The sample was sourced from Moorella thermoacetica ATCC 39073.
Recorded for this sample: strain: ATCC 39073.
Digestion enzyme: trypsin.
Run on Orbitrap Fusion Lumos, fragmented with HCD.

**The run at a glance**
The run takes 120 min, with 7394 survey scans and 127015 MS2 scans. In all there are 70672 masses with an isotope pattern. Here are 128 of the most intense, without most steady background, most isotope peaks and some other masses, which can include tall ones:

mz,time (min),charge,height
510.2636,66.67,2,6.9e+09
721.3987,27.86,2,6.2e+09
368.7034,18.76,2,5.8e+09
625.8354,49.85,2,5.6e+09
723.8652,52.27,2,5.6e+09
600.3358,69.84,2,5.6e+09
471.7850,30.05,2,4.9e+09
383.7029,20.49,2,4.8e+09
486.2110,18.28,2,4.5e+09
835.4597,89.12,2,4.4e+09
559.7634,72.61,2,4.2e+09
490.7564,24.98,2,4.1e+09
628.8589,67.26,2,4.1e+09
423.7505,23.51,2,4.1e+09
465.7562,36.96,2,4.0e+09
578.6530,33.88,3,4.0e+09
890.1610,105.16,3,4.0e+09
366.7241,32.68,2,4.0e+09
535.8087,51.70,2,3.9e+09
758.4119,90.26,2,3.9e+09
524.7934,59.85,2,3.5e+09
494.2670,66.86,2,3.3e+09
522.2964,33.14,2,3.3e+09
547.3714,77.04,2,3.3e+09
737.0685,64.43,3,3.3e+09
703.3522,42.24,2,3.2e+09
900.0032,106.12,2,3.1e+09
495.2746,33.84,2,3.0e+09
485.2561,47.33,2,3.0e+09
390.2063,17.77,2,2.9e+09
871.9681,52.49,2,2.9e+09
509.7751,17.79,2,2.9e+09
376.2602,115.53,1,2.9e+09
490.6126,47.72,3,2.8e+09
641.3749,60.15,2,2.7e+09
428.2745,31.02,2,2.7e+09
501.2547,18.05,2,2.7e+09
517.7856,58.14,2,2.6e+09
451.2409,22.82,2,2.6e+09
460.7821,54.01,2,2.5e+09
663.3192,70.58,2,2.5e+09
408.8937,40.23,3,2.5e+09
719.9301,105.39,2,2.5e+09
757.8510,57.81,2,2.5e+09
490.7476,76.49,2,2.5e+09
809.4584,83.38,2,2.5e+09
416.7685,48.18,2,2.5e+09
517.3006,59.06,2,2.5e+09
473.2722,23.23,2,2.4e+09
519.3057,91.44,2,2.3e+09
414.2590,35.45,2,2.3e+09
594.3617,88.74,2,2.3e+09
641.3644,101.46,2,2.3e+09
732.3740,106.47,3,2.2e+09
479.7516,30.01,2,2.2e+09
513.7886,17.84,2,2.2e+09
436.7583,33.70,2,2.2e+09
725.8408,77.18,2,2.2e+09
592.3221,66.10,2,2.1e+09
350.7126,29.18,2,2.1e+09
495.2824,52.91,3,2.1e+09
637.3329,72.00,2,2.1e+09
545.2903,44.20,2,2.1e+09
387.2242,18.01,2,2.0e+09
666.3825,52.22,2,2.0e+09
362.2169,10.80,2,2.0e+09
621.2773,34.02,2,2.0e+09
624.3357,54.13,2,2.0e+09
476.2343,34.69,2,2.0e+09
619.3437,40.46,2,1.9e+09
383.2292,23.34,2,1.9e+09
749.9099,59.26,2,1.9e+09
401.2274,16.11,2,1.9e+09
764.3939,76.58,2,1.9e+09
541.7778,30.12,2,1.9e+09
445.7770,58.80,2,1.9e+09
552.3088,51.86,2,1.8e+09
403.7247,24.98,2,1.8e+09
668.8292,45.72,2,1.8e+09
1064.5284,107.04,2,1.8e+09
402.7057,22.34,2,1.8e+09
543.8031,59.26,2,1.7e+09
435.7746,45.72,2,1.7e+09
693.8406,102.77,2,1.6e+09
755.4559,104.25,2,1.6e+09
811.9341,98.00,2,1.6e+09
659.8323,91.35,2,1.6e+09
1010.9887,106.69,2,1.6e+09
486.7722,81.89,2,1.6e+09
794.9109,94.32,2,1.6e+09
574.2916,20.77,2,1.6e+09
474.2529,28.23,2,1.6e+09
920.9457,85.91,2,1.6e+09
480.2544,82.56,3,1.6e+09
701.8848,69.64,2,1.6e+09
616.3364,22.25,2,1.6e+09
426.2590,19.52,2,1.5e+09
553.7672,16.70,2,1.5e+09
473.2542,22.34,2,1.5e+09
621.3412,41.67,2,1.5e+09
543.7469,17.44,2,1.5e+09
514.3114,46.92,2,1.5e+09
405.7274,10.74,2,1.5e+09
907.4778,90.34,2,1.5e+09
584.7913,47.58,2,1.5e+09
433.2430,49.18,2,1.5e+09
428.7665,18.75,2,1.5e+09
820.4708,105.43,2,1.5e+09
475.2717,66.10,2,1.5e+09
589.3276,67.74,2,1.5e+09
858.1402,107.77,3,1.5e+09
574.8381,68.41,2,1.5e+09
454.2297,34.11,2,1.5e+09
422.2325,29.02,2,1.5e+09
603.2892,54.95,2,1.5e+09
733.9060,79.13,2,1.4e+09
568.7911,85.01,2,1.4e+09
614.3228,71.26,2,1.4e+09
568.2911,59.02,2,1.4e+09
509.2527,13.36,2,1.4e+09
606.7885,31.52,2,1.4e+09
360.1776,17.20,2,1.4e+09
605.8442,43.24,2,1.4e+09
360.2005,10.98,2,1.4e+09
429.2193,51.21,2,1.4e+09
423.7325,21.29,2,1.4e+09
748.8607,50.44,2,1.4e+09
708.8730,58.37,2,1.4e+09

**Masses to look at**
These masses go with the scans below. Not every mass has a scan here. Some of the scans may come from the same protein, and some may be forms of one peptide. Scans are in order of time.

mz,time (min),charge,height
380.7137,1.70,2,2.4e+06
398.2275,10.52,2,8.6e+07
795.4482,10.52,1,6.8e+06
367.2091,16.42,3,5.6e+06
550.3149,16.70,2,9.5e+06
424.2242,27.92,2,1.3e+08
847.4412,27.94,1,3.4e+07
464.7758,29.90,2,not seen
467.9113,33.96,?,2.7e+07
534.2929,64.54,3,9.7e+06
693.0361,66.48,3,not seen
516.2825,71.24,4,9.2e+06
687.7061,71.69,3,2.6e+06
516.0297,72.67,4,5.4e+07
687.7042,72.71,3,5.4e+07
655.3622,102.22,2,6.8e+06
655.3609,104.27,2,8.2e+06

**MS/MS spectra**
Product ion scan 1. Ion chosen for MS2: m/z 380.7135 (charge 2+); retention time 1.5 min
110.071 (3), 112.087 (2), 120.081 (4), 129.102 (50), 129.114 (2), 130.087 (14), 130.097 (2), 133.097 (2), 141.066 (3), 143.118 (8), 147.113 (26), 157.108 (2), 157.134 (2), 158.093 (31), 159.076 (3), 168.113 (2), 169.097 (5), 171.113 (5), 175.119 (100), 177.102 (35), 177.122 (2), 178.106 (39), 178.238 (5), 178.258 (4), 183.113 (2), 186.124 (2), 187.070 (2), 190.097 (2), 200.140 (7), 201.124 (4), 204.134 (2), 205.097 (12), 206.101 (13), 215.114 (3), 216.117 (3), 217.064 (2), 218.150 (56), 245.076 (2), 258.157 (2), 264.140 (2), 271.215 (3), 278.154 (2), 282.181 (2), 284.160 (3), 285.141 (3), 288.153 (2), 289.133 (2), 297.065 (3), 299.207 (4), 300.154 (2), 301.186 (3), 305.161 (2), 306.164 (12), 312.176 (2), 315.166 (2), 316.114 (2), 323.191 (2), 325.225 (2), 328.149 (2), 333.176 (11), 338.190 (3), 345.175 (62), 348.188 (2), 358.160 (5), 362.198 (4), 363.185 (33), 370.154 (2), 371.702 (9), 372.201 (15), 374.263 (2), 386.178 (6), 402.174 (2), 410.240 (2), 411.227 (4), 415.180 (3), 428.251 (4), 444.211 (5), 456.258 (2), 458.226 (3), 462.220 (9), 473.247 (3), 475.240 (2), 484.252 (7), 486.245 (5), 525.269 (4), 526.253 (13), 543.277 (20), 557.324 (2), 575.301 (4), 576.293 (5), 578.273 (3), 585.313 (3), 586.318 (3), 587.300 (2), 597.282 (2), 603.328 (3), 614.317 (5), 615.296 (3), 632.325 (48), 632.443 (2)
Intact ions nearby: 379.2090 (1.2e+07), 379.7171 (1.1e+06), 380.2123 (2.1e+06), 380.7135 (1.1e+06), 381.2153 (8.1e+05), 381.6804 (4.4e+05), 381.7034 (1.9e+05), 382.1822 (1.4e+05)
Annotated peaks: {"129.102": "y1-H2O+", "130.087": "y1-NH3+", "147.113": "y1+", "168.113": "b2-H2O+", "169.097": "b2-NH3+", "186.124": "b2+", "200.140": "y2-H2O+", "201.124": "y2-NH3+", "218.150": "y2+", "271.215": "a3+", "282.181": "b3-NH3+", "288.153": "y5++", "299.207": "b3+", "300.154": "internal GIE", "315.166": "y3-H2O+", "316.114": "internal EDA", "333.176": "y3+", "358.160": "internal IED", "372.201": "p-NH3++", "410.240": "b4-H2O+", "411.227": "b4-NH3+", "415.180": "internal GIED", "428.251": "b4+", "444.211": "y4-H2O+", "462.220": "y4+", "525.269": "b5-H2O+", "526.253": "b5-NH3+", "543.277": "b5+", "575.301": "y5+", "586.318": "a6+", "597.282": "b6-NH3+", "614.317": "b6+", "615.296": "y6-NH3+", "632.325": "y6+"}
ID: KGIEDAK
Reliability: confident
From: Small ribosomal subunit protein uS5 (rpsE, Q2RFR4)

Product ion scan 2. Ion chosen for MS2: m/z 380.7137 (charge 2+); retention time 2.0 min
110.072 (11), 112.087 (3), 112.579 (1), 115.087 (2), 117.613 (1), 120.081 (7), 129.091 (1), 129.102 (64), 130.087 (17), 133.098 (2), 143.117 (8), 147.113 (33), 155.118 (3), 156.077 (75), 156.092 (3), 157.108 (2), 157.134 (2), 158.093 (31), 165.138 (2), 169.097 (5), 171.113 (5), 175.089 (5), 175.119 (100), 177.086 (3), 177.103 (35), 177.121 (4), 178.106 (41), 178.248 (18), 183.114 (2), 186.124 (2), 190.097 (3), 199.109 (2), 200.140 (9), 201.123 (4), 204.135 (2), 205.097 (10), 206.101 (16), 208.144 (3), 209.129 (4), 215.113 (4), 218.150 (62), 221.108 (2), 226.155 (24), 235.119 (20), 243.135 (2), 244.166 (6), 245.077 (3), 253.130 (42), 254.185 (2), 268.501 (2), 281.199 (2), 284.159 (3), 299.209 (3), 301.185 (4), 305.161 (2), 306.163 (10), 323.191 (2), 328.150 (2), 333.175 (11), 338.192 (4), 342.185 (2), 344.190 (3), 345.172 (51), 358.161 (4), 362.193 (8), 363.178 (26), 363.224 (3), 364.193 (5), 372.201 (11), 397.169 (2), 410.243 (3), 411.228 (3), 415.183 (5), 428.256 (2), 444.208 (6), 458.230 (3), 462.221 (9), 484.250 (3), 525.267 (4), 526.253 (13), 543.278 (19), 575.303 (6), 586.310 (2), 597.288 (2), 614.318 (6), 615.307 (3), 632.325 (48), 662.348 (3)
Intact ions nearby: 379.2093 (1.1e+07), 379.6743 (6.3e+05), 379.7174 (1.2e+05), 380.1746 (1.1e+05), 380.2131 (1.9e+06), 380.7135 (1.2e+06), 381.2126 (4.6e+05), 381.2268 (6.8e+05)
Same precursor as scan 1 and at about the same time. The peaks in common include scan 1's b5+, b6+, y1+, y2+, y3+, y4+, y5+ and y6+.
Annotated peaks: {"129.102": "y1-H2O+", "130.087": "y1-NH3+", "147.113": "y1+", "169.097": "b2-NH3+", "186.124": "b2+", "200.140": "y2-H2O+", "201.123": "y2-NH3+", "218.150": "y2+", "281.199": "b3-H2O+", "299.209": "b3+", "333.175": "y3+", "358.161": "internal IED", "372.201": "p-NH3++", "410.243": "b4-H2O+", "411.228": "b4-NH3+", "415.183": "internal GIED", "428.256": "b4+", "444.208": "y4-H2O+", "462.221": "y4+", "525.267": "b5-H2O+", "526.253": "b5-NH3+", "543.278": "b5+", "575.303": "y5+", "597.288": "b6-NH3+", "614.318": "b6+", "615.307": "y6-NH3+", "632.325": "y6+"}
ID: KGIEDAK
Reliability: confident
From: Small ribosomal subunit protein uS5 (rpsE, Q2RFR4)

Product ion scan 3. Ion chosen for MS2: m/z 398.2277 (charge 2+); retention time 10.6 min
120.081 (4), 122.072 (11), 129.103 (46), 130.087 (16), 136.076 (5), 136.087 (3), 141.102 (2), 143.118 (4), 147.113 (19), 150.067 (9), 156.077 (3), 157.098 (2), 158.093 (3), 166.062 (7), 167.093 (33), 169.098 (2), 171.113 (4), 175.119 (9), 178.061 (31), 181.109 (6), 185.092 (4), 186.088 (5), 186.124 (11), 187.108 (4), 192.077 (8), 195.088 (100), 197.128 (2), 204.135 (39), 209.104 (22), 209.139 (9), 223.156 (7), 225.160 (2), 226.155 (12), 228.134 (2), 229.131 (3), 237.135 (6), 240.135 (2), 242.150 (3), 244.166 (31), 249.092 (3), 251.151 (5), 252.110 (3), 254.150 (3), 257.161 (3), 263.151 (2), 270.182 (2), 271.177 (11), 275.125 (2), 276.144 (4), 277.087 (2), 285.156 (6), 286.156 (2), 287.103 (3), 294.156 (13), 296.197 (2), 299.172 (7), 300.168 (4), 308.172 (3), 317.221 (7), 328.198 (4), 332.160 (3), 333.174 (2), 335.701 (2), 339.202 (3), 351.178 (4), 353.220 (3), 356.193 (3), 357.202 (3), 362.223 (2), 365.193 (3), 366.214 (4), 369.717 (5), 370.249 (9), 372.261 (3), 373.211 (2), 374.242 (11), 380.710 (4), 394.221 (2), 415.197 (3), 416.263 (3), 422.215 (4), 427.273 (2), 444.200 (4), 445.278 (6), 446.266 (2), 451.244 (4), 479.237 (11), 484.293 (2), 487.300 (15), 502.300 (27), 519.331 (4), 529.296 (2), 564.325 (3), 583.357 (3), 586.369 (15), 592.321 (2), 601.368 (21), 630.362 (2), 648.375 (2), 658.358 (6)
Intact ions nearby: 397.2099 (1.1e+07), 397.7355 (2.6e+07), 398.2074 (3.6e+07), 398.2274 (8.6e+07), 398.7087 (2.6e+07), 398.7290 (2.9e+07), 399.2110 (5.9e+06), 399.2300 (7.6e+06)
Annotated peaks: {"129.103": "y1-H2O+", "130.087": "y1-NH3+", "143.118": "internal GL-CO", "147.113": "y1+", "157.098": "internal VG", "167.093": "a2+", "171.113": "internal GL", "186.088": "internal GAG", "186.124": "y2-H2O+", "187.108": "y2-NH3+", "195.088": "b2+", "204.135": "y2+", "209.139": "internal HV-CO", "228.134": "internal VGA", "237.135": "internal HV", "242.150": "internal AGL", "276.144": "b3-H2O+", "285.156": "internal VGAG", "294.156": "b3+", "299.172": "internal GAGL", "317.221": "y3+", "351.178": "b4+", "365.193": "internal HVGA", "369.717": "y8++", "374.242": "y4+", "394.221": "a5+", "422.215": "b5+", "445.278": "y5+", "451.244": "a6+", "479.237": "b6+", "502.300": "y6+", "564.325": "a7+", "592.321": "b7+", "601.368": "y7+"}
ID: GHVGAGLGK
Reliability: confident
From: Small ribosomal subunit protein uS5 (rpsE, Q2RFR4)
Further peaks fit a co-eluting peptide: AHVAVAAR (2+, m/z 397.74): y1+ 175.119, b2+ 209.104, b3+ 308.172, y4+ 416.263, y5+ 487.300, y6+ 586.369

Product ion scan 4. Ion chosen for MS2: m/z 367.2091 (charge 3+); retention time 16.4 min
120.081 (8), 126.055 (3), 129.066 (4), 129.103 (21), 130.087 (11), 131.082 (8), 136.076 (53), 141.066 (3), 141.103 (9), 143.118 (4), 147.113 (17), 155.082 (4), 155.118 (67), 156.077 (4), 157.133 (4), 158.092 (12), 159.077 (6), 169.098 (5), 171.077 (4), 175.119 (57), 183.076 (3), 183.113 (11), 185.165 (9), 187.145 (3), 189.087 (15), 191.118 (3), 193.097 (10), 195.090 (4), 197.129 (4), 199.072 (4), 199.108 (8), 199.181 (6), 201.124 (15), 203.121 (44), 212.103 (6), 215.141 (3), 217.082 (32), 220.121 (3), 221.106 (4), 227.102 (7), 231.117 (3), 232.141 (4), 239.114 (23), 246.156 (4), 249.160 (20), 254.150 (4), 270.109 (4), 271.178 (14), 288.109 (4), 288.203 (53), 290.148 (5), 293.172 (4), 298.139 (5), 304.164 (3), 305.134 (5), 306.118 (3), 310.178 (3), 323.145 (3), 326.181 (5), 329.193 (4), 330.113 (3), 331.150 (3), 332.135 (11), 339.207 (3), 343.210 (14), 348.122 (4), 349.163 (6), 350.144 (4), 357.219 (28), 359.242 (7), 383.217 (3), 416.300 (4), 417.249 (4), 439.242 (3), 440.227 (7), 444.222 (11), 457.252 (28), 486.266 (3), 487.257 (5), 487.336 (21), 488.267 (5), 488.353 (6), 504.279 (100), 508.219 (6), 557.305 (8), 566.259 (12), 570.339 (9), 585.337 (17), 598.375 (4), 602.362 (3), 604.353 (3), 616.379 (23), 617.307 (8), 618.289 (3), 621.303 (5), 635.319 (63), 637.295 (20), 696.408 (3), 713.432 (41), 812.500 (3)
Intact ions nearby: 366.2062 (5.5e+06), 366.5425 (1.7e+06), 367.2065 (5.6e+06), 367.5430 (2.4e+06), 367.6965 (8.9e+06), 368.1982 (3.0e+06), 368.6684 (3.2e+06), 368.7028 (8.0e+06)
Annotated peaks: {"129.103": "y1-H2O+", "130.087": "y1-NH3+", "131.082": "a2+", "141.066": "b2-H2O+", "147.113": "y1+", "159.077": "b2+", "270.109": "b3-H2O+", "357.219": "y6++", "416.300": "y3+", "487.336": "y4+", "616.379": "y5+", "696.408": "y6-NH3+", "713.432": "y6+", "812.500": "y7+"}
ID: ASEVPEAIRK
Reliability: fairly confident
From: Small ribosomal subunit protein uS5 (rpsE, Q2RFR4)

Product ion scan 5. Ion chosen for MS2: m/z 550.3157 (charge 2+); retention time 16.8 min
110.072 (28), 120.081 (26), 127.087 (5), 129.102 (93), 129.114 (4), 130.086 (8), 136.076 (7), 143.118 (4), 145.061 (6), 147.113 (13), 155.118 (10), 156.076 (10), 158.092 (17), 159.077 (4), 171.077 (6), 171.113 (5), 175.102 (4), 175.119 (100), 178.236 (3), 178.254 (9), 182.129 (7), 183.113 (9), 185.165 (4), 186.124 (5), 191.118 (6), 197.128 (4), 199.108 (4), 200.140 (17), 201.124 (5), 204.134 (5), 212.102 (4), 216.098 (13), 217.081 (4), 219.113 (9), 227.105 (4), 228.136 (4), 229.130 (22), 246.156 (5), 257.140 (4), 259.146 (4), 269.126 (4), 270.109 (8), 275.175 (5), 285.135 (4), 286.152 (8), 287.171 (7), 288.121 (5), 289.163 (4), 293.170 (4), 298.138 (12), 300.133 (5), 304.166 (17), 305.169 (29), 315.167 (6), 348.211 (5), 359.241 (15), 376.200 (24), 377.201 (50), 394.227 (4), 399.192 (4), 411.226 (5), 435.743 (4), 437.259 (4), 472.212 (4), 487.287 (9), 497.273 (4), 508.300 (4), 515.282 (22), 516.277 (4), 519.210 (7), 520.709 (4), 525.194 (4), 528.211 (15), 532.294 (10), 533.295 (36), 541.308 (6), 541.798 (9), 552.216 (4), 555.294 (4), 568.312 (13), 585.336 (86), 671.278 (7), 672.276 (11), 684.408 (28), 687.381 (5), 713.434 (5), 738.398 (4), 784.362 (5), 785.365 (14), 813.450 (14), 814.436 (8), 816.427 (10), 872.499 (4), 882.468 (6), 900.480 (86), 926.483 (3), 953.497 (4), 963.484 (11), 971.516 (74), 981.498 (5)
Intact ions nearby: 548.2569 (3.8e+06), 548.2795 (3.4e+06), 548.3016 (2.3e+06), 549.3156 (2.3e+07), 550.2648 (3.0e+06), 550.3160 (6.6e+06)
Annotated peaks: {"129.114": "immonium R", "158.092": "y1-NH3+", "159.077": "internal AS", "175.119": "y1+", "182.129": "b2-H2O+", "183.113": "b2-NH3+", "197.128": "internal VP", "199.108": "internal PE-CO", "200.140": "b2+", "217.081": "internal SE", "227.105": "internal PE", "270.109": "internal ASE-H2O", "287.171": "b3+", "288.121": "internal ASE", "293.170": "y5++", "298.138": "internal PEA", "359.241": "y3+", "399.192": "b4-NH3+", "411.226": "internal PEAI", "487.287": "a5+", "497.273": "b5-H2O+", "515.282": "b5+", "541.308": "p-H2O++", "541.798": "p-NH3++", "568.312": "y5-NH3+", "585.336": "y5+", "684.408": "y6+", "813.450": "y7+", "882.468": "y8-H2O+", "900.480": "y8+", "953.497": "y9-H2O+", "971.516": "y9+"}
ID: KASEVPEAIR
Reliability: fairly confident
From: Small ribosomal subunit protein uS5 (rpsE, Q2RFR4)

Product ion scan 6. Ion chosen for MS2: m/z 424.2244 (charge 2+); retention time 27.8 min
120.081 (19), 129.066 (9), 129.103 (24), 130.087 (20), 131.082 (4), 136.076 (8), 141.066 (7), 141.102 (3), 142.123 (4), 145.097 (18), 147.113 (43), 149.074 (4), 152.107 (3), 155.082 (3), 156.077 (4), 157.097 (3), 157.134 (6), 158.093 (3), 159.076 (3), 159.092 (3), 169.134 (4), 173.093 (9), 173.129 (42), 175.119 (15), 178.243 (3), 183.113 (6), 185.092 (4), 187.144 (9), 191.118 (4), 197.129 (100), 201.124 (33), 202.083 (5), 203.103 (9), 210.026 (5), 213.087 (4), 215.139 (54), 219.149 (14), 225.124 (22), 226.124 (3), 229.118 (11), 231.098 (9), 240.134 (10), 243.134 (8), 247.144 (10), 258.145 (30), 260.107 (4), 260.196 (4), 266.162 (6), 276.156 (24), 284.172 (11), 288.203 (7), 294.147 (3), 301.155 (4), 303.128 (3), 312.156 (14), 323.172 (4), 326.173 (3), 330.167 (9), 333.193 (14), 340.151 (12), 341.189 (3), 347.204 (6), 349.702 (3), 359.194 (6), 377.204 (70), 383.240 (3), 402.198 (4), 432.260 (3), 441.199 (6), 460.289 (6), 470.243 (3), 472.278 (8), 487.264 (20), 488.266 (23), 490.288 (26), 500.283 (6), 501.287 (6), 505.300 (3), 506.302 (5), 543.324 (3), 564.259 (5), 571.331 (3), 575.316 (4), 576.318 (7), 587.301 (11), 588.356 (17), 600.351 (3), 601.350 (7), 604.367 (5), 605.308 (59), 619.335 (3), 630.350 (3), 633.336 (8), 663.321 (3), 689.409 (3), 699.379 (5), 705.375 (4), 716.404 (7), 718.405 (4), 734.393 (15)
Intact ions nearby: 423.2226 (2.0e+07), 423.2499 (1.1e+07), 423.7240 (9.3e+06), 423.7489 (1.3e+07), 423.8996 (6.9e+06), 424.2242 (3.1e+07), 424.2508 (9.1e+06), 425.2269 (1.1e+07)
Annotated peaks: {"129.103": "y1-H2O+", "130.087": "y1-NH3+", "147.113": "y1+", "215.139": "a2+", "225.124": "b2-H2O+", "243.134": "b2+", "258.145": "y2-H2O+", "276.156": "y2+", "330.167": "a3+", "340.151": "b3-H2O+", "359.194": "y3-H2O+", "377.204": "y3+", "472.278": "y4-H2O+", "490.288": "y4+", "587.301": "y5-H2O+", "718.405": "y6+"}
ID: ELDLTEK
Reliability: confident
From: Small ribosomal subunit protein uS5 (rpsE, Q2RFR4)

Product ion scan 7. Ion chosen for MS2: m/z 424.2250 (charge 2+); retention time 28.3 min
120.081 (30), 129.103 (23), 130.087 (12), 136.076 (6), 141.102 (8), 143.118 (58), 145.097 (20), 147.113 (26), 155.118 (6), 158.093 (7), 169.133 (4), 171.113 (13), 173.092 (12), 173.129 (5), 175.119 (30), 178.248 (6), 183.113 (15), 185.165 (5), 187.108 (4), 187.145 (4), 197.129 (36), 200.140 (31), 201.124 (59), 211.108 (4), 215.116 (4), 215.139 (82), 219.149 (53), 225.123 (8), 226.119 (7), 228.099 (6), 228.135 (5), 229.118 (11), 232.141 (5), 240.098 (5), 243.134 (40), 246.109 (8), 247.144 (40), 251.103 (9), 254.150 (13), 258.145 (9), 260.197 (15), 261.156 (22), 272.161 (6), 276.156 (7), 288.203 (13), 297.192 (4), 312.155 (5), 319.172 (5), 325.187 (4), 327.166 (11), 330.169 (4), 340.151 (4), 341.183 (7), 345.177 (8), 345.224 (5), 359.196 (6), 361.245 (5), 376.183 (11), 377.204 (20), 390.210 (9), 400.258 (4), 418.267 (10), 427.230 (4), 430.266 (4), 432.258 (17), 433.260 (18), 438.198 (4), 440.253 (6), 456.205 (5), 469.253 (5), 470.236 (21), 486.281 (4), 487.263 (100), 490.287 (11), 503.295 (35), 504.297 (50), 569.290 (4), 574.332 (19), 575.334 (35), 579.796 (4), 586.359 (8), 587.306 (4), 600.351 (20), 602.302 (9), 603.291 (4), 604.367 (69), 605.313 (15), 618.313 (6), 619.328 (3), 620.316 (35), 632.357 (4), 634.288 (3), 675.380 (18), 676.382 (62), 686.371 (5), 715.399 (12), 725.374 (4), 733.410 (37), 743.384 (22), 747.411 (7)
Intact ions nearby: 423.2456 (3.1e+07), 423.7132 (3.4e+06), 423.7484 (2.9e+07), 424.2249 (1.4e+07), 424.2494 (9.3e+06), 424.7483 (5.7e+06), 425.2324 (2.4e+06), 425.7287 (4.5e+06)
The same precursor as scan 6. Shared peaks include scan 6's b2+, y1+, y2+, y3+ and y4+.
Annotated peaks: {"129.103": "y1-H2O+", "130.087": "y1-NH3+", "147.113": "y1+", "215.139": "a2+", "225.123": "b2-H2O+", "243.134": "b2+", "258.145": "y2-H2O+", "276.156": "y2+", "330.169": "a3+", "340.151": "b3-H2O+", "359.196": "y3-H2O+", "377.204": "y3+", "490.287": "y4+", "587.306": "y5-H2O+", "605.313": "y5+"}
ID: ELDLTEK
Reliability: confident
From: Small ribosomal subunit protein uS5 (rpsE, Q2RFR4)
Further peaks fit a co-eluting peptide: GITAASLGR (2+, m/z 423.25): b2+ 171.113, y1+ 175.119, y2+ 232.141, b3+ 272.161, y3+ 345.224, y4+ 432.258, y5+ 503.295, y6+ 574.332, y7+ 675.380

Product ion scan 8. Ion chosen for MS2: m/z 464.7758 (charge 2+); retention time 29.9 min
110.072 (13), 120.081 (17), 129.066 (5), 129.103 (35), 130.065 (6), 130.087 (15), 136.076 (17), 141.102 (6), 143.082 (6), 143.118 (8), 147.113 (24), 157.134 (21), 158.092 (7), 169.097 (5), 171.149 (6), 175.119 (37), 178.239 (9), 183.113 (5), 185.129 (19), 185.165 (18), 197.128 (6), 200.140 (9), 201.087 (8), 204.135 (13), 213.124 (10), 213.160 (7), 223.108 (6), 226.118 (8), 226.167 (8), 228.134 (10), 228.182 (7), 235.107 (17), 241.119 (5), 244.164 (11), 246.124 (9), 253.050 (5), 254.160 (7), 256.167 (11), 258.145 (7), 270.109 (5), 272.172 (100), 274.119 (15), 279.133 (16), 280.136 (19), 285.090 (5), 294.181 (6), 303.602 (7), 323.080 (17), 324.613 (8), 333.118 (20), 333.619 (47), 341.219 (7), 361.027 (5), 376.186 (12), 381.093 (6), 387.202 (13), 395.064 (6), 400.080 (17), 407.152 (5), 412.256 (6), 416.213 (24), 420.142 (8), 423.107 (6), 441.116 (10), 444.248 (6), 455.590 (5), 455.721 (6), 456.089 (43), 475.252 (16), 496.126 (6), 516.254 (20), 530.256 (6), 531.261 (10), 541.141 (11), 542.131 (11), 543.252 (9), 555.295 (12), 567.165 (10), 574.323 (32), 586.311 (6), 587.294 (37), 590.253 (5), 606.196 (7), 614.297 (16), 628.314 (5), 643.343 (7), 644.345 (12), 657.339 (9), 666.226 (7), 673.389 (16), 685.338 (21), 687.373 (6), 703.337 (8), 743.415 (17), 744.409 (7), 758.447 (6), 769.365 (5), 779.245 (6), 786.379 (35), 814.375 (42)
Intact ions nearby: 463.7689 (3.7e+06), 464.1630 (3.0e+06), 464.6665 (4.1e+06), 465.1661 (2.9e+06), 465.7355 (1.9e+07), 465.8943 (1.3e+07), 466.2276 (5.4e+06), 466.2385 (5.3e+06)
Annotated peaks: {"129.103": "y1-H2O+", "130.087": "y1-NH3+", "143.082": "b2+", "147.113": "y1+", "204.135": "y2+", "256.167": "b3+", "376.186": "y4+", "475.252": "y5+", "574.323": "y6+", "673.389": "y7+"}
ID: AALVVVGDGK
Reliability: fairly confident
From: Small ribosomal subunit protein uS5 (rpsE, Q2RFR4)

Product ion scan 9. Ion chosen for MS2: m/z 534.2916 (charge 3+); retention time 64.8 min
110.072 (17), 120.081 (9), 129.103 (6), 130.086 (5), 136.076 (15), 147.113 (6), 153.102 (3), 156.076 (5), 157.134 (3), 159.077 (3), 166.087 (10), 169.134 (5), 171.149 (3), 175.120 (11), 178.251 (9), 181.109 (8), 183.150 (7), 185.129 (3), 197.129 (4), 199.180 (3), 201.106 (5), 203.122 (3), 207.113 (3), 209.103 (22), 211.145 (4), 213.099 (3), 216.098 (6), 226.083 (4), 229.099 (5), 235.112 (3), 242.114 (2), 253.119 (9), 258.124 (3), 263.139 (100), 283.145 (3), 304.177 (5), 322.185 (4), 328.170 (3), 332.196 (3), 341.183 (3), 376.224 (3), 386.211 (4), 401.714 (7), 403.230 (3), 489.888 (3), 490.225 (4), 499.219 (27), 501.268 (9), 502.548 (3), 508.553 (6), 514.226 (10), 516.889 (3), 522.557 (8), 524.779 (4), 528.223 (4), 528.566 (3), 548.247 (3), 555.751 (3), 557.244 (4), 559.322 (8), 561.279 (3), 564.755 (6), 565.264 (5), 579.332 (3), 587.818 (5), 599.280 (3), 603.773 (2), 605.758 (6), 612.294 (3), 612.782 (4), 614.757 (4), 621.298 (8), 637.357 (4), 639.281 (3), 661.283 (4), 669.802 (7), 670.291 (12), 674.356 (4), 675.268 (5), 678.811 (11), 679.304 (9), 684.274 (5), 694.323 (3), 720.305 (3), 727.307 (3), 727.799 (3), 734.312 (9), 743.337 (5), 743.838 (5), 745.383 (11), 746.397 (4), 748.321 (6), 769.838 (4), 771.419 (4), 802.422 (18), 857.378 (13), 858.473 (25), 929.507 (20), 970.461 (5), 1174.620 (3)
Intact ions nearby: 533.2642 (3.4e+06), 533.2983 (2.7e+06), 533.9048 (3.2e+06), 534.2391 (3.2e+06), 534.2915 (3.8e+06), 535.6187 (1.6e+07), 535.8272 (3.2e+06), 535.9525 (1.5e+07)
Annotated peaks: {"110.072": "immonium H", "156.076": "y1+", "169.134": "a2+", "197.129": "b2+", "213.099": "y2+", "328.170": "b3+", "401.714": "y7++", "501.268": "y14+++", "587.818": "y11++", "637.357": "y12++", "802.422": "y7+", "1174.620": "y11+"}
ID: VPMVGTTIPHEIIGH
Reliability: tentative
From: Small ribosomal subunit protein uS5 (rpsE, Q2RFR4), if the peptide is right

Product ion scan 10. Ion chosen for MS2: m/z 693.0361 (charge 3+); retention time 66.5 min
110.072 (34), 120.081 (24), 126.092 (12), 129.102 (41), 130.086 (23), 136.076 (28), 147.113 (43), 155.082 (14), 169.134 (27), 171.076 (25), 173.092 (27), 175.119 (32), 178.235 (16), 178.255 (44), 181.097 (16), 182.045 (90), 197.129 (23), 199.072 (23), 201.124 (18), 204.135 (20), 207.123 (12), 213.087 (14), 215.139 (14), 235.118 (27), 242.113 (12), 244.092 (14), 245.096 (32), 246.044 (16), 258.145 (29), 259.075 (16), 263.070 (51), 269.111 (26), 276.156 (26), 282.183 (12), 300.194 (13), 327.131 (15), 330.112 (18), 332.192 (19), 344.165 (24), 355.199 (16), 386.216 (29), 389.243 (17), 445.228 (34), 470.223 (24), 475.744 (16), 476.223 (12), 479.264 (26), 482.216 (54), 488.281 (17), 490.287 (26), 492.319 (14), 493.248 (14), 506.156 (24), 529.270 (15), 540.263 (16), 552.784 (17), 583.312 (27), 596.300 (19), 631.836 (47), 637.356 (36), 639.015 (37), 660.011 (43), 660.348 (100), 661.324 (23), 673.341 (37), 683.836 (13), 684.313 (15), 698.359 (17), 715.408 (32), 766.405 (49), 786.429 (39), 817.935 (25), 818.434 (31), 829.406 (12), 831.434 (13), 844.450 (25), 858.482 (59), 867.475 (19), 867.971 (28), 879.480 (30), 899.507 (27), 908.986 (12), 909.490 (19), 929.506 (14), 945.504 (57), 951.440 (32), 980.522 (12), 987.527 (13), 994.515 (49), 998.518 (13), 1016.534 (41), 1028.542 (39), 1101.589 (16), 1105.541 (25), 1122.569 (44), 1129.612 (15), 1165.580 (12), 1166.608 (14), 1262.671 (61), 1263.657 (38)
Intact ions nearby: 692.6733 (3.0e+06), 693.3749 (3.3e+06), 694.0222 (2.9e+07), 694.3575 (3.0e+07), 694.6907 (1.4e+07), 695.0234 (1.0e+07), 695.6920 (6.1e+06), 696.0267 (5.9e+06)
Annotated peaks: {"110.072": "immonium H", "120.081": "immonium F", "129.102": "y1-H2O+", "130.086": "y1-NH3+", "147.113": "y1+", "169.134": "a2+", "197.129": "b2+", "204.135": "y2+", "258.145": "y3-NH3+", "332.192": "y4+", "344.165": "b3+", "479.264": "y5+", "583.312": "y11++", "631.836": "y12++", "660.011": "y19+++", "673.341": "y7+", "786.429": "y8+", "817.935": "y16++", "818.434": "y16++ isotope", "858.482": "y17-H2O++", "867.475": "y17++", "867.971": "y17++ isotope", "899.507": "y9+", "980.522": "y19-H2O++", "1028.542": "y10+", "1262.671": "y12+"}
ID: VPM[+15.9949]VGTTIPHEIIGHFGAGK
Reliability: confident
From: Small ribosomal subunit protein uS5 (rpsE, Q2RFR4)
Further peaks fit a co-eluting peptide: DM[+15.9949]QDIEFTIEK (2+, m/z 692.82): b2+ 263.070, y2+ 276.156, y3+ 389.243, y4+ 490.287, b4+ 506.156, y5+ 637.356, y7+ 879.480, y8+ 994.515, y9+ 1122.569

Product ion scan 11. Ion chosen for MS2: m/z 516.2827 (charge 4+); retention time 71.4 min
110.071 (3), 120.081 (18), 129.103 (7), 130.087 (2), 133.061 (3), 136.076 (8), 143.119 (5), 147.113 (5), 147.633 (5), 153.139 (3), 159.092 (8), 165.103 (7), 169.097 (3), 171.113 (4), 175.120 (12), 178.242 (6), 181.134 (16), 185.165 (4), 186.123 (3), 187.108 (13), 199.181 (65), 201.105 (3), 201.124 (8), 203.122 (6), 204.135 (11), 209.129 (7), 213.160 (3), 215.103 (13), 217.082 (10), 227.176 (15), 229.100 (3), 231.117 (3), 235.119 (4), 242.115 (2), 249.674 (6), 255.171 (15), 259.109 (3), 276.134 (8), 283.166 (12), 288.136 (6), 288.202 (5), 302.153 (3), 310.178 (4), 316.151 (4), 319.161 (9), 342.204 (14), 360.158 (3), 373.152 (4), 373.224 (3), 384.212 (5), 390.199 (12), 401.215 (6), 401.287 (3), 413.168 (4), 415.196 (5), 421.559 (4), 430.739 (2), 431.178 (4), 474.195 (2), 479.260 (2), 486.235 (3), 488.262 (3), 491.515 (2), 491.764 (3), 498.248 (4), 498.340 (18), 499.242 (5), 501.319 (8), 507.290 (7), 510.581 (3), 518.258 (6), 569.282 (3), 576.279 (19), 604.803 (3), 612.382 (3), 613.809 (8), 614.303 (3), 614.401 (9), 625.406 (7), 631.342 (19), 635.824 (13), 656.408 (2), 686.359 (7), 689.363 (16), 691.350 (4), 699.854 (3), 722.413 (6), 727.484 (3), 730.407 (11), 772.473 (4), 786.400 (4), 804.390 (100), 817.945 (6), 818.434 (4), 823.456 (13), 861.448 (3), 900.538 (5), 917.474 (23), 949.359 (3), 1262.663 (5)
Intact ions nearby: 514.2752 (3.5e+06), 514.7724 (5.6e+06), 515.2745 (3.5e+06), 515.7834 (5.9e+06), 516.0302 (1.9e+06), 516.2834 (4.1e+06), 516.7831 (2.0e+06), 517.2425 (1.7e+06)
Annotated peaks: {"110.071": "immonium H", "120.081": "immonium F", "129.103": "y1-H2O+", "130.087": "y1-NH3+", "147.113": "y1+", "186.123": "y2-H2O+", "187.108": "y2-NH3+", "204.135": "y2+", "421.559": "y12+++", "479.260": "y5+", "686.359": "b7+", "817.945": "y16++", "1262.663": "y12+"}
ID: VPMVGTTIPHEIIGHFGAGK picked at isotope +1
Reliability: tentative
From: Small ribosomal subunit protein uS5 (rpsE, Q2RFR4), if the peptide is right

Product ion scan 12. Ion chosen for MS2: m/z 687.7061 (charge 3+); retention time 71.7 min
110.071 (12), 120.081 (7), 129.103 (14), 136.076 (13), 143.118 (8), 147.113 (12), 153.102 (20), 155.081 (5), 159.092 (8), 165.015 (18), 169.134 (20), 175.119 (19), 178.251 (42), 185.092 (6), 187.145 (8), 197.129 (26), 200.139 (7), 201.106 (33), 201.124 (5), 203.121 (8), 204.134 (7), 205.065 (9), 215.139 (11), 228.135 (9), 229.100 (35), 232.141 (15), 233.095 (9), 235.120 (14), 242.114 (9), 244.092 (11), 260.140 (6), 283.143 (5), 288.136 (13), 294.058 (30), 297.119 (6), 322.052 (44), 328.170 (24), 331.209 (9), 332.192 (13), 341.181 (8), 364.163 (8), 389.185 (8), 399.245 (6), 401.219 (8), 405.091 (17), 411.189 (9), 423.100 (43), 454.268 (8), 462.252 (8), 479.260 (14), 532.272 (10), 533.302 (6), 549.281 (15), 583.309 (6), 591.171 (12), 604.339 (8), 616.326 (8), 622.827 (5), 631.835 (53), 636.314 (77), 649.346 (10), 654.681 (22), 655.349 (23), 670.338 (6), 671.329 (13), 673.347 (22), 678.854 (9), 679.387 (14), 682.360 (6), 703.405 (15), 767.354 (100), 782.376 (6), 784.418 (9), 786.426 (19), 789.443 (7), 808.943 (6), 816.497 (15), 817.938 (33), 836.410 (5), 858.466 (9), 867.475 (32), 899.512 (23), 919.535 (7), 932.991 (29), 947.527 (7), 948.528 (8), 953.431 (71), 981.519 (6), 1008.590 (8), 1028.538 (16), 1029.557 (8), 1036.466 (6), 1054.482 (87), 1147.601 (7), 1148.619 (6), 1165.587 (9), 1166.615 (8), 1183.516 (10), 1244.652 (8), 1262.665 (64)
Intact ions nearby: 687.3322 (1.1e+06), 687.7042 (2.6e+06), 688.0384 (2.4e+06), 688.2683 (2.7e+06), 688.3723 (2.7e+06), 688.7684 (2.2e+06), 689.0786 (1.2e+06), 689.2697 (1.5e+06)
Relative to scan 10, the neutral mass is about 15.99 Da lighter. Shared peaks include that scan's y7+, y8+, y9+, y11++, y12+, y12++, y16++ and y17++. Shifted by that mass, divided by the ion's charge: scan 10's b3+ to 328.170, y19+++ to 654.681.
Annotated peaks: {"110.071": "immonium H", "120.081": "immonium F", "129.103": "y1-H2O+", "147.113": "y1+", "169.134": "a2+", "197.129": "b2+", "204.134": "y2+", "288.136": "internal MVG", "328.170": "b3+", "332.192": "y4+", "364.163": "internal PHE", "389.185": "internal MVGT", "479.260": "y5+", "583.309": "y11++", "616.326": "y6+", "622.827": "y12-H2O++", "631.835": "y12++", "654.681": "y19+++", "673.347": "y7+", "786.426": "y8+", "817.938": "y16++", "858.466": "y17-H2O++", "867.475": "y17++", "899.512": "y9+", "932.991": "y18++", "981.519": "y19++", "1147.601": "y11-H2O+", "1244.652": "y12-H2O+", "1262.665": "y12+"}
ID: VPMVGTTIPHEIIGHFGAGK
Reliability: confident
From: Small ribosomal subunit protein uS5 (rpsE, Q2RFR4)

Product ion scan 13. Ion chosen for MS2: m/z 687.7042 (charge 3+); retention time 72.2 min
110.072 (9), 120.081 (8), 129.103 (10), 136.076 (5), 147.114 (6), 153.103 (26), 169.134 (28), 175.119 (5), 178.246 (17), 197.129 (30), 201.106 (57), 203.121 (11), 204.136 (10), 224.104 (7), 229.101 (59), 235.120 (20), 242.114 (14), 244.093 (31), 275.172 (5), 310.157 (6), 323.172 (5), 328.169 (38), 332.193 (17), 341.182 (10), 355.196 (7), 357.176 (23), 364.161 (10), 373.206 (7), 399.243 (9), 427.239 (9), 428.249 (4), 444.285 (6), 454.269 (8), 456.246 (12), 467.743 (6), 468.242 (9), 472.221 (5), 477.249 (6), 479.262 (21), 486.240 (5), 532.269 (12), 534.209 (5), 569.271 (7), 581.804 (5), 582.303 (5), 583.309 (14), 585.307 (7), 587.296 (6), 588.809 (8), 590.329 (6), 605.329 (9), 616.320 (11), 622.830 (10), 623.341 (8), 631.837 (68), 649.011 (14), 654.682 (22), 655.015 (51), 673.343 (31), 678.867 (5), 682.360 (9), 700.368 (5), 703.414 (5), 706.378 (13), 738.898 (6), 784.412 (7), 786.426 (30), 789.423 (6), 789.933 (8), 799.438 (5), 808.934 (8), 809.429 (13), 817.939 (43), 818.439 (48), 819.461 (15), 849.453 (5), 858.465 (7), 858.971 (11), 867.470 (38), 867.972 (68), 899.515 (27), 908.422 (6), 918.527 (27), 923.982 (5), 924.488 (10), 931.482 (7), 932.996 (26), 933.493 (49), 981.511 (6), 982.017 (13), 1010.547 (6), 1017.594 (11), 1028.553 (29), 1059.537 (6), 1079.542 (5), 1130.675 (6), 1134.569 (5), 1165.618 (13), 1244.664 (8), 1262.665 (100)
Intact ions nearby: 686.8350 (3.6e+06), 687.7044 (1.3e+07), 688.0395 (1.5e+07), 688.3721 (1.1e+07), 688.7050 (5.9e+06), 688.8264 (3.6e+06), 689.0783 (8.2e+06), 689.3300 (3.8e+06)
Same precursor as scan 12 and at about the same time. Recurring here: that scan's y11++, y12+, y12++, y16++, y17++, y18++, y19++ and y19+++.
Annotated peaks: {"110.072": "immonium H", "120.081": "immonium F", "129.103": "y1-H2O+", "147.114": "y1+", "169.134": "a2+", "197.129": "b2+", "201.106": "internal PM-CO", "204.136": "y2+", "229.101": "internal PM", "235.120": "internal PH", "275.172": "y3+", "310.157": "b3-H2O+", "328.169": "b3+", "332.193": "y4+", "364.161": "internal PHE", "373.206": "internal GTTI", "399.243": "a4+", "427.239": "b4+", "477.249": "internal IPHE", "479.262": "y5+", "486.240": "internal PMVGT", "581.804": "b11++", "582.303": "b11++ isotope", "583.309": "y11++", "585.307": "b6+", "590.329": "internal PHEII", "616.320": "y6+", "622.830": "y12-H2O++", "631.837": "y12++", "654.682": "y19+++", "655.015": "y19+++ isotope", "673.343": "y7+", "738.898": "y14++", "786.426": "y8+", "789.423": "y15++", "799.438": "b8+", "808.934": "y16-H2O++", "809.429": "y16-NH3++", "817.939": "y16++", "818.439": "y16++ isotope", "858.465": "y17-H2O++", "858.971": "y17-H2O++ isotope", "867.470": "y17++", "867.972": "y17++ isotope", "899.515": "y9+", "923.982": "y18-H2O++", "924.488": "y18-H2O++ isotope", "932.996": "y18++", "933.493": "y18++ isotope", "981.511": "y19++", "982.017": "y19++ isotope", "1010.547": "y10-H2O+", "1028.553": "y10+", "1165.618": "y11+", "1244.664": "y12-H2O+", "1262.665": "y12+"}
ID: VPMVGTTIPHEIIGHFGAGK
Reliability: confident
From: Small ribosomal subunit protein uS5 (rpsE, Q2RFR4)

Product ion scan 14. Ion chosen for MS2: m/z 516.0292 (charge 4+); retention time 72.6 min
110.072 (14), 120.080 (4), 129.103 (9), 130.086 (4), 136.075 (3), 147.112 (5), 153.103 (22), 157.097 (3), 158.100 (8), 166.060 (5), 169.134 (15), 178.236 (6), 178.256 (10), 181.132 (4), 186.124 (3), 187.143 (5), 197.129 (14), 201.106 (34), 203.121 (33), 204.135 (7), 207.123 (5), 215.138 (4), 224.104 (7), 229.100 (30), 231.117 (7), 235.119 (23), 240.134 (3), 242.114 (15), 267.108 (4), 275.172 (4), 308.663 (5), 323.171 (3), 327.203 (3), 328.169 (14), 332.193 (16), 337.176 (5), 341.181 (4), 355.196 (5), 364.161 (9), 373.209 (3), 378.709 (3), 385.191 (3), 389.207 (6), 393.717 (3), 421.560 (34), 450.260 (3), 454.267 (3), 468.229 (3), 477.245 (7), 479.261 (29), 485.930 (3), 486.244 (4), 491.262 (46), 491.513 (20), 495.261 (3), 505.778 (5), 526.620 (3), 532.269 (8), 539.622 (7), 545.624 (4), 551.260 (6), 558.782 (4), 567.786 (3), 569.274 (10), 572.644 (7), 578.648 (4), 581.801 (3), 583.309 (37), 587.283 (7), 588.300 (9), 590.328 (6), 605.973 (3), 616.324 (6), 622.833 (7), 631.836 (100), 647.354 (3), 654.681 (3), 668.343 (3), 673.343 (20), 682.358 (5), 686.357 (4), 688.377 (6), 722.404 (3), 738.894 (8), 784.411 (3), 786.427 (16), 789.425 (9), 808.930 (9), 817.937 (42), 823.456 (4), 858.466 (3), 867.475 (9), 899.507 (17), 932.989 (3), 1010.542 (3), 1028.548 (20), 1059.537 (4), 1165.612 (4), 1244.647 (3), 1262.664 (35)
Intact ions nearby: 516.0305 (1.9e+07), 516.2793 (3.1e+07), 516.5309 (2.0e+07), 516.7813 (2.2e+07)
The same neutral mass as scan 13, at another charge and at about the same time. Recurring here: that scan's y12+, y12++, y14++, y15++, y16++, y17++, y18++ and y19+++.
Annotated peaks: {"110.072": "immonium H", "120.080": "immonium F", "129.103": "y1-H2O+", "130.086": "y1-NH3+", "147.112": "y1+", "157.097": "internal VG", "169.134": "a2+", "186.124": "y2-H2O+", "187.143": "internal TI-CO", "197.129": "b2+", "201.106": "internal PM-CO", "203.121": "internal MV-CO", "204.135": "y2+", "207.123": "internal PH-CO", "215.138": "internal TI", "229.100": "internal PM", "231.117": "internal MV", "235.119": "internal PH", "240.134": "y5++", "267.108": "internal HE", "275.172": "y3+", "308.663": "y6++", "328.169": "b3+", "332.193": "y4+", "337.176": "y7++", "364.161": "internal PHE", "373.209": "internal GTTI", "385.191": "internal PMVG", "389.207": "y11+++", "393.717": "y8++", "421.560": "y12+++", "450.260": "y9++", "477.245": "internal IPHE", "479.261": "y5+", "491.262": "y19++++", "491.513": "y19++++ isotope", "505.778": "y10-H2O++", "526.620": "y15+++", "545.624": "y16+++", "578.648": "y17+++", "581.801": "b11++", "583.309": "y11++", "587.283": "internal PMVGTT", "590.328": "internal PHEII", "616.324": "y6+", "622.833": "y12-H2O++", "631.836": "y12++", "647.354": "internal PHEIIG", "654.681": "y19+++", "668.343": "b7-H2O+", "673.343": "y7+", "686.357": "b7+", "688.377": "y13++", "738.894": "y14++", "786.427": "y8+", "789.425": "y15++", "808.930": "y16-H2O++", "817.937": "y16++", "858.466": "y17-H2O++", "867.475": "y17++", "899.507": "y9+", "932.989": "y18++", "1010.542": "y10-H2O+", "1028.548": "y10+", "1165.612": "y11+", "1244.647": "y12-H2O+", "1262.664": "y12+"}
ID: VPMVGTTIPHEIIGHFGAGK
Reliability: confident
From: Small ribosomal subunit protein uS5 (rpsE, Q2RFR4)

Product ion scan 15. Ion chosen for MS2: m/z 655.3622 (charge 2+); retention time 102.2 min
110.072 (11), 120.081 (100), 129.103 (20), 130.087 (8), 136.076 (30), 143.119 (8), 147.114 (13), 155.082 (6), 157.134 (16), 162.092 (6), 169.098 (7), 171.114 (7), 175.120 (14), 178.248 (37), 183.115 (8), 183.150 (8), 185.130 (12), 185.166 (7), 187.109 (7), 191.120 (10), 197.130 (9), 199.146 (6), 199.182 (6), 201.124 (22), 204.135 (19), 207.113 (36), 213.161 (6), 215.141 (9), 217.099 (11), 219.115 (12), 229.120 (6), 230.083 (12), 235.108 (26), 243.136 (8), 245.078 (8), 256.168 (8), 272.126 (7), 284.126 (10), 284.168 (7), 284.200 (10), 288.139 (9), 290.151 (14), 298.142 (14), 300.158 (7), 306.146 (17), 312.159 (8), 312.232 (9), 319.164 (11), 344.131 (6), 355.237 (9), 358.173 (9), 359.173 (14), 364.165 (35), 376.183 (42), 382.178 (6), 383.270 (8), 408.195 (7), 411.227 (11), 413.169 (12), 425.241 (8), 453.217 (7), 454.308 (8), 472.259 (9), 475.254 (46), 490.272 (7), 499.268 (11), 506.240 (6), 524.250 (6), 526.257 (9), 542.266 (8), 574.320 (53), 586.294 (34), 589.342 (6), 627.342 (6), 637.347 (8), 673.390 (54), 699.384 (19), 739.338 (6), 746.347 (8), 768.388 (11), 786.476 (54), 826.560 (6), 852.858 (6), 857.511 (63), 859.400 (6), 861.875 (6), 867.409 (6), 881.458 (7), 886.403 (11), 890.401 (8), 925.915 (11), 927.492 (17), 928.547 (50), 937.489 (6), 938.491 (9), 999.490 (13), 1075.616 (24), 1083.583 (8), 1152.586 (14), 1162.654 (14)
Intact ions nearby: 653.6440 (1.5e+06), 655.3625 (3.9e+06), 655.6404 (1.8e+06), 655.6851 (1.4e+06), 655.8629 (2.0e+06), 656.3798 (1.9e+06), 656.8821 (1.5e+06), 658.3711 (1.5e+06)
Relative to scan 8, this peptide measures about 381.17 Da heavier. Shared peaks include that scan's y1+, y2+, y4+, y5+, y6+ and y7+. Shifted by that mass: that scan's b2+ to 524.250 (b5+ here).
Annotated peaks: {"120.081": "immonium F", "129.103": "y1-H2O+", "130.087": "y1-NH3+", "147.114": "y1+", "157.134": "internal AL-CO", "185.130": "internal AL", "185.166": "internal LV-CO", "187.109": "y2-NH3+", "191.120": "internal FA-CO", "199.146": "internal VV", "204.135": "y2+", "207.113": "a2+", "213.161": "internal LV", "217.099": "b2-H2O+", "219.115": "internal FA", "235.108": "b2+", "256.168": "internal AAL", "272.126": "internal VGD", "290.151": "internal FAA", "306.146": "internal SFA", "312.232": "internal LVV", "319.164": "y3+", "355.237": "internal AALV", "358.173": "y4-H2O+", "364.165": "b3-H2O+", "376.183": "y4+", "382.178": "b3+", "453.217": "b4+", "475.254": "y5+", "506.240": "b5-H2O+", "524.250": "b5+", "574.320": "y6+", "673.390": "y7+", "786.476": "y8+", "857.511": "y9+", "928.547": "y10+", "1075.616": "y11+", "1162.654": "y12+"}
ID: FSFAALVVVGDGK
Reliability: confident
From: Small ribosomal subunit protein uS5 (rpsE, Q2RFR4)

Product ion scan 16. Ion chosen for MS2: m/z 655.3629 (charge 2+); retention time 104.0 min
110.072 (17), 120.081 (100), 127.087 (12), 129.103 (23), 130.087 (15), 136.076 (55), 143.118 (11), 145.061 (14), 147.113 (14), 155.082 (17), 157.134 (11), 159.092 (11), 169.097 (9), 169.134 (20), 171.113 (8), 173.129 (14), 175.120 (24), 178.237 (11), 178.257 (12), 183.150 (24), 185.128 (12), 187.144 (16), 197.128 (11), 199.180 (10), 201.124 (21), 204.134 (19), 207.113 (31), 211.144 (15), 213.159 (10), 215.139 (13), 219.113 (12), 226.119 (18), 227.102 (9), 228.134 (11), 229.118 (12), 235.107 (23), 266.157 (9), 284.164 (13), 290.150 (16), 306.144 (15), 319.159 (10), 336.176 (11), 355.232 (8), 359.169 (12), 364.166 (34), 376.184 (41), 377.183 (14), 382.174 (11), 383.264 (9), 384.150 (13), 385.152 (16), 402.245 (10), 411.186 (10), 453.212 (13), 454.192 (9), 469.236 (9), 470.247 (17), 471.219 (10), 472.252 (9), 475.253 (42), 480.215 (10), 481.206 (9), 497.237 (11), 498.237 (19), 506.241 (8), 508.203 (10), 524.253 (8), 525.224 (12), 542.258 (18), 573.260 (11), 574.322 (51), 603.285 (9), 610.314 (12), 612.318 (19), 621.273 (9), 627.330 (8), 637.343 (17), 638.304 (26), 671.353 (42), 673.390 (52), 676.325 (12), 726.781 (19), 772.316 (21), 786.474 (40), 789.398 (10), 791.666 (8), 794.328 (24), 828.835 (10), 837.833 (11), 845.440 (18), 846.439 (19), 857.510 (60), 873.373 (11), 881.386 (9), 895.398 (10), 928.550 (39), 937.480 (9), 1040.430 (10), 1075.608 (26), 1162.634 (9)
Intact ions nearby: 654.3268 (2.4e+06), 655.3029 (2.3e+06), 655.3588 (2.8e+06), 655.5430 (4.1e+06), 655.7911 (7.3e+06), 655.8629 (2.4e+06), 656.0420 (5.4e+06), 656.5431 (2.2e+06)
The same precursor as scan 15, but 2 min later. Recurring here: scan 15's y5+, y6+, y7+, y8+, y9+, y10+, y11+ and y12+.
Annotated peaks: {"120.081": "immonium F", "129.103": "y1-H2O+", "130.087": "y1-NH3+", "147.113": "y1+", "204.134": "y2+", "207.113": "a2+", "235.107": "b2+", "290.150": "internal FAA", "306.144": "internal SFA", "319.159": "y3+", "355.232": "internal AALV", "364.166": "b3-H2O+", "376.184": "y4+", "377.183": "internal SFAA", "382.174": "b3+", "383.264": "internal ALVV", "453.212": "b4+", "475.253": "y5+", "506.241": "b5-H2O+", "524.253": "b5+", "574.322": "y6+", "637.343": "b6+", "673.390": "y7+", "786.474": "y8+", "857.510": "y9+", "928.550": "y10+", "1075.608": "y11+", "1162.634": "y12+"}
ID: FSFAALVVVGDGK
Reliability: confident
From: Small ribosomal subunit protein uS5 (rpsE, Q2RFR4)

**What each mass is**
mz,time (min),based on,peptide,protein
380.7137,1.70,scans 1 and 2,KGIEDAK,rpsE
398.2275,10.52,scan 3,GHVGAGLGK,rpsE
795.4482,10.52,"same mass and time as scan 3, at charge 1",GHVGAGLGK,rpsE
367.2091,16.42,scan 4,ASEVPEAIRK,rpsE
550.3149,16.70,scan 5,KASEVPEAIR,rpsE
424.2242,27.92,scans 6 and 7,ELDLTEK,rpsE
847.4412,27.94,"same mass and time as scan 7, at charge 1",ELDLTEK,rpsE
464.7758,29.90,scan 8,AALVVVGDGK,rpsE
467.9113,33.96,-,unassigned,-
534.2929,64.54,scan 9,VPMVGTTIPHEIIGH (uncertain),"rpsE, if the peptide is right"
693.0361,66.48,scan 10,VPM[+15.9949]VGTTIPHEIIGHFGAGK,rpsE
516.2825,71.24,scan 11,VPMVGTTIPHEIIGHFGAGK picked at isotope +1 (only a guess),"rpsE, if the peptide is right"
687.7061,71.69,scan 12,VPMVGTTIPHEIIGHFGAGK,rpsE
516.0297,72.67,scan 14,VPMVGTTIPHEIIGHFGAGK,rpsE
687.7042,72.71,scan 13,VPMVGTTIPHEIIGHFGAGK,rpsE
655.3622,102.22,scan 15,FSFAALVVVGDGK,rpsE
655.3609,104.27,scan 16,FSFAALVVVGDGK,rpsE

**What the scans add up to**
- Scans 1, 2, 3, 4, 5, 6, 7, 8, 10, 12, 13, 14, 15 and 16: 8 peptides of Small ribosomal subunit protein uS5 (rpsE, Q2RFR4). These scans cover residues 8-14, 31-68 and 74-93 of its 166 residues. Scans 9 and 11 may belong here too.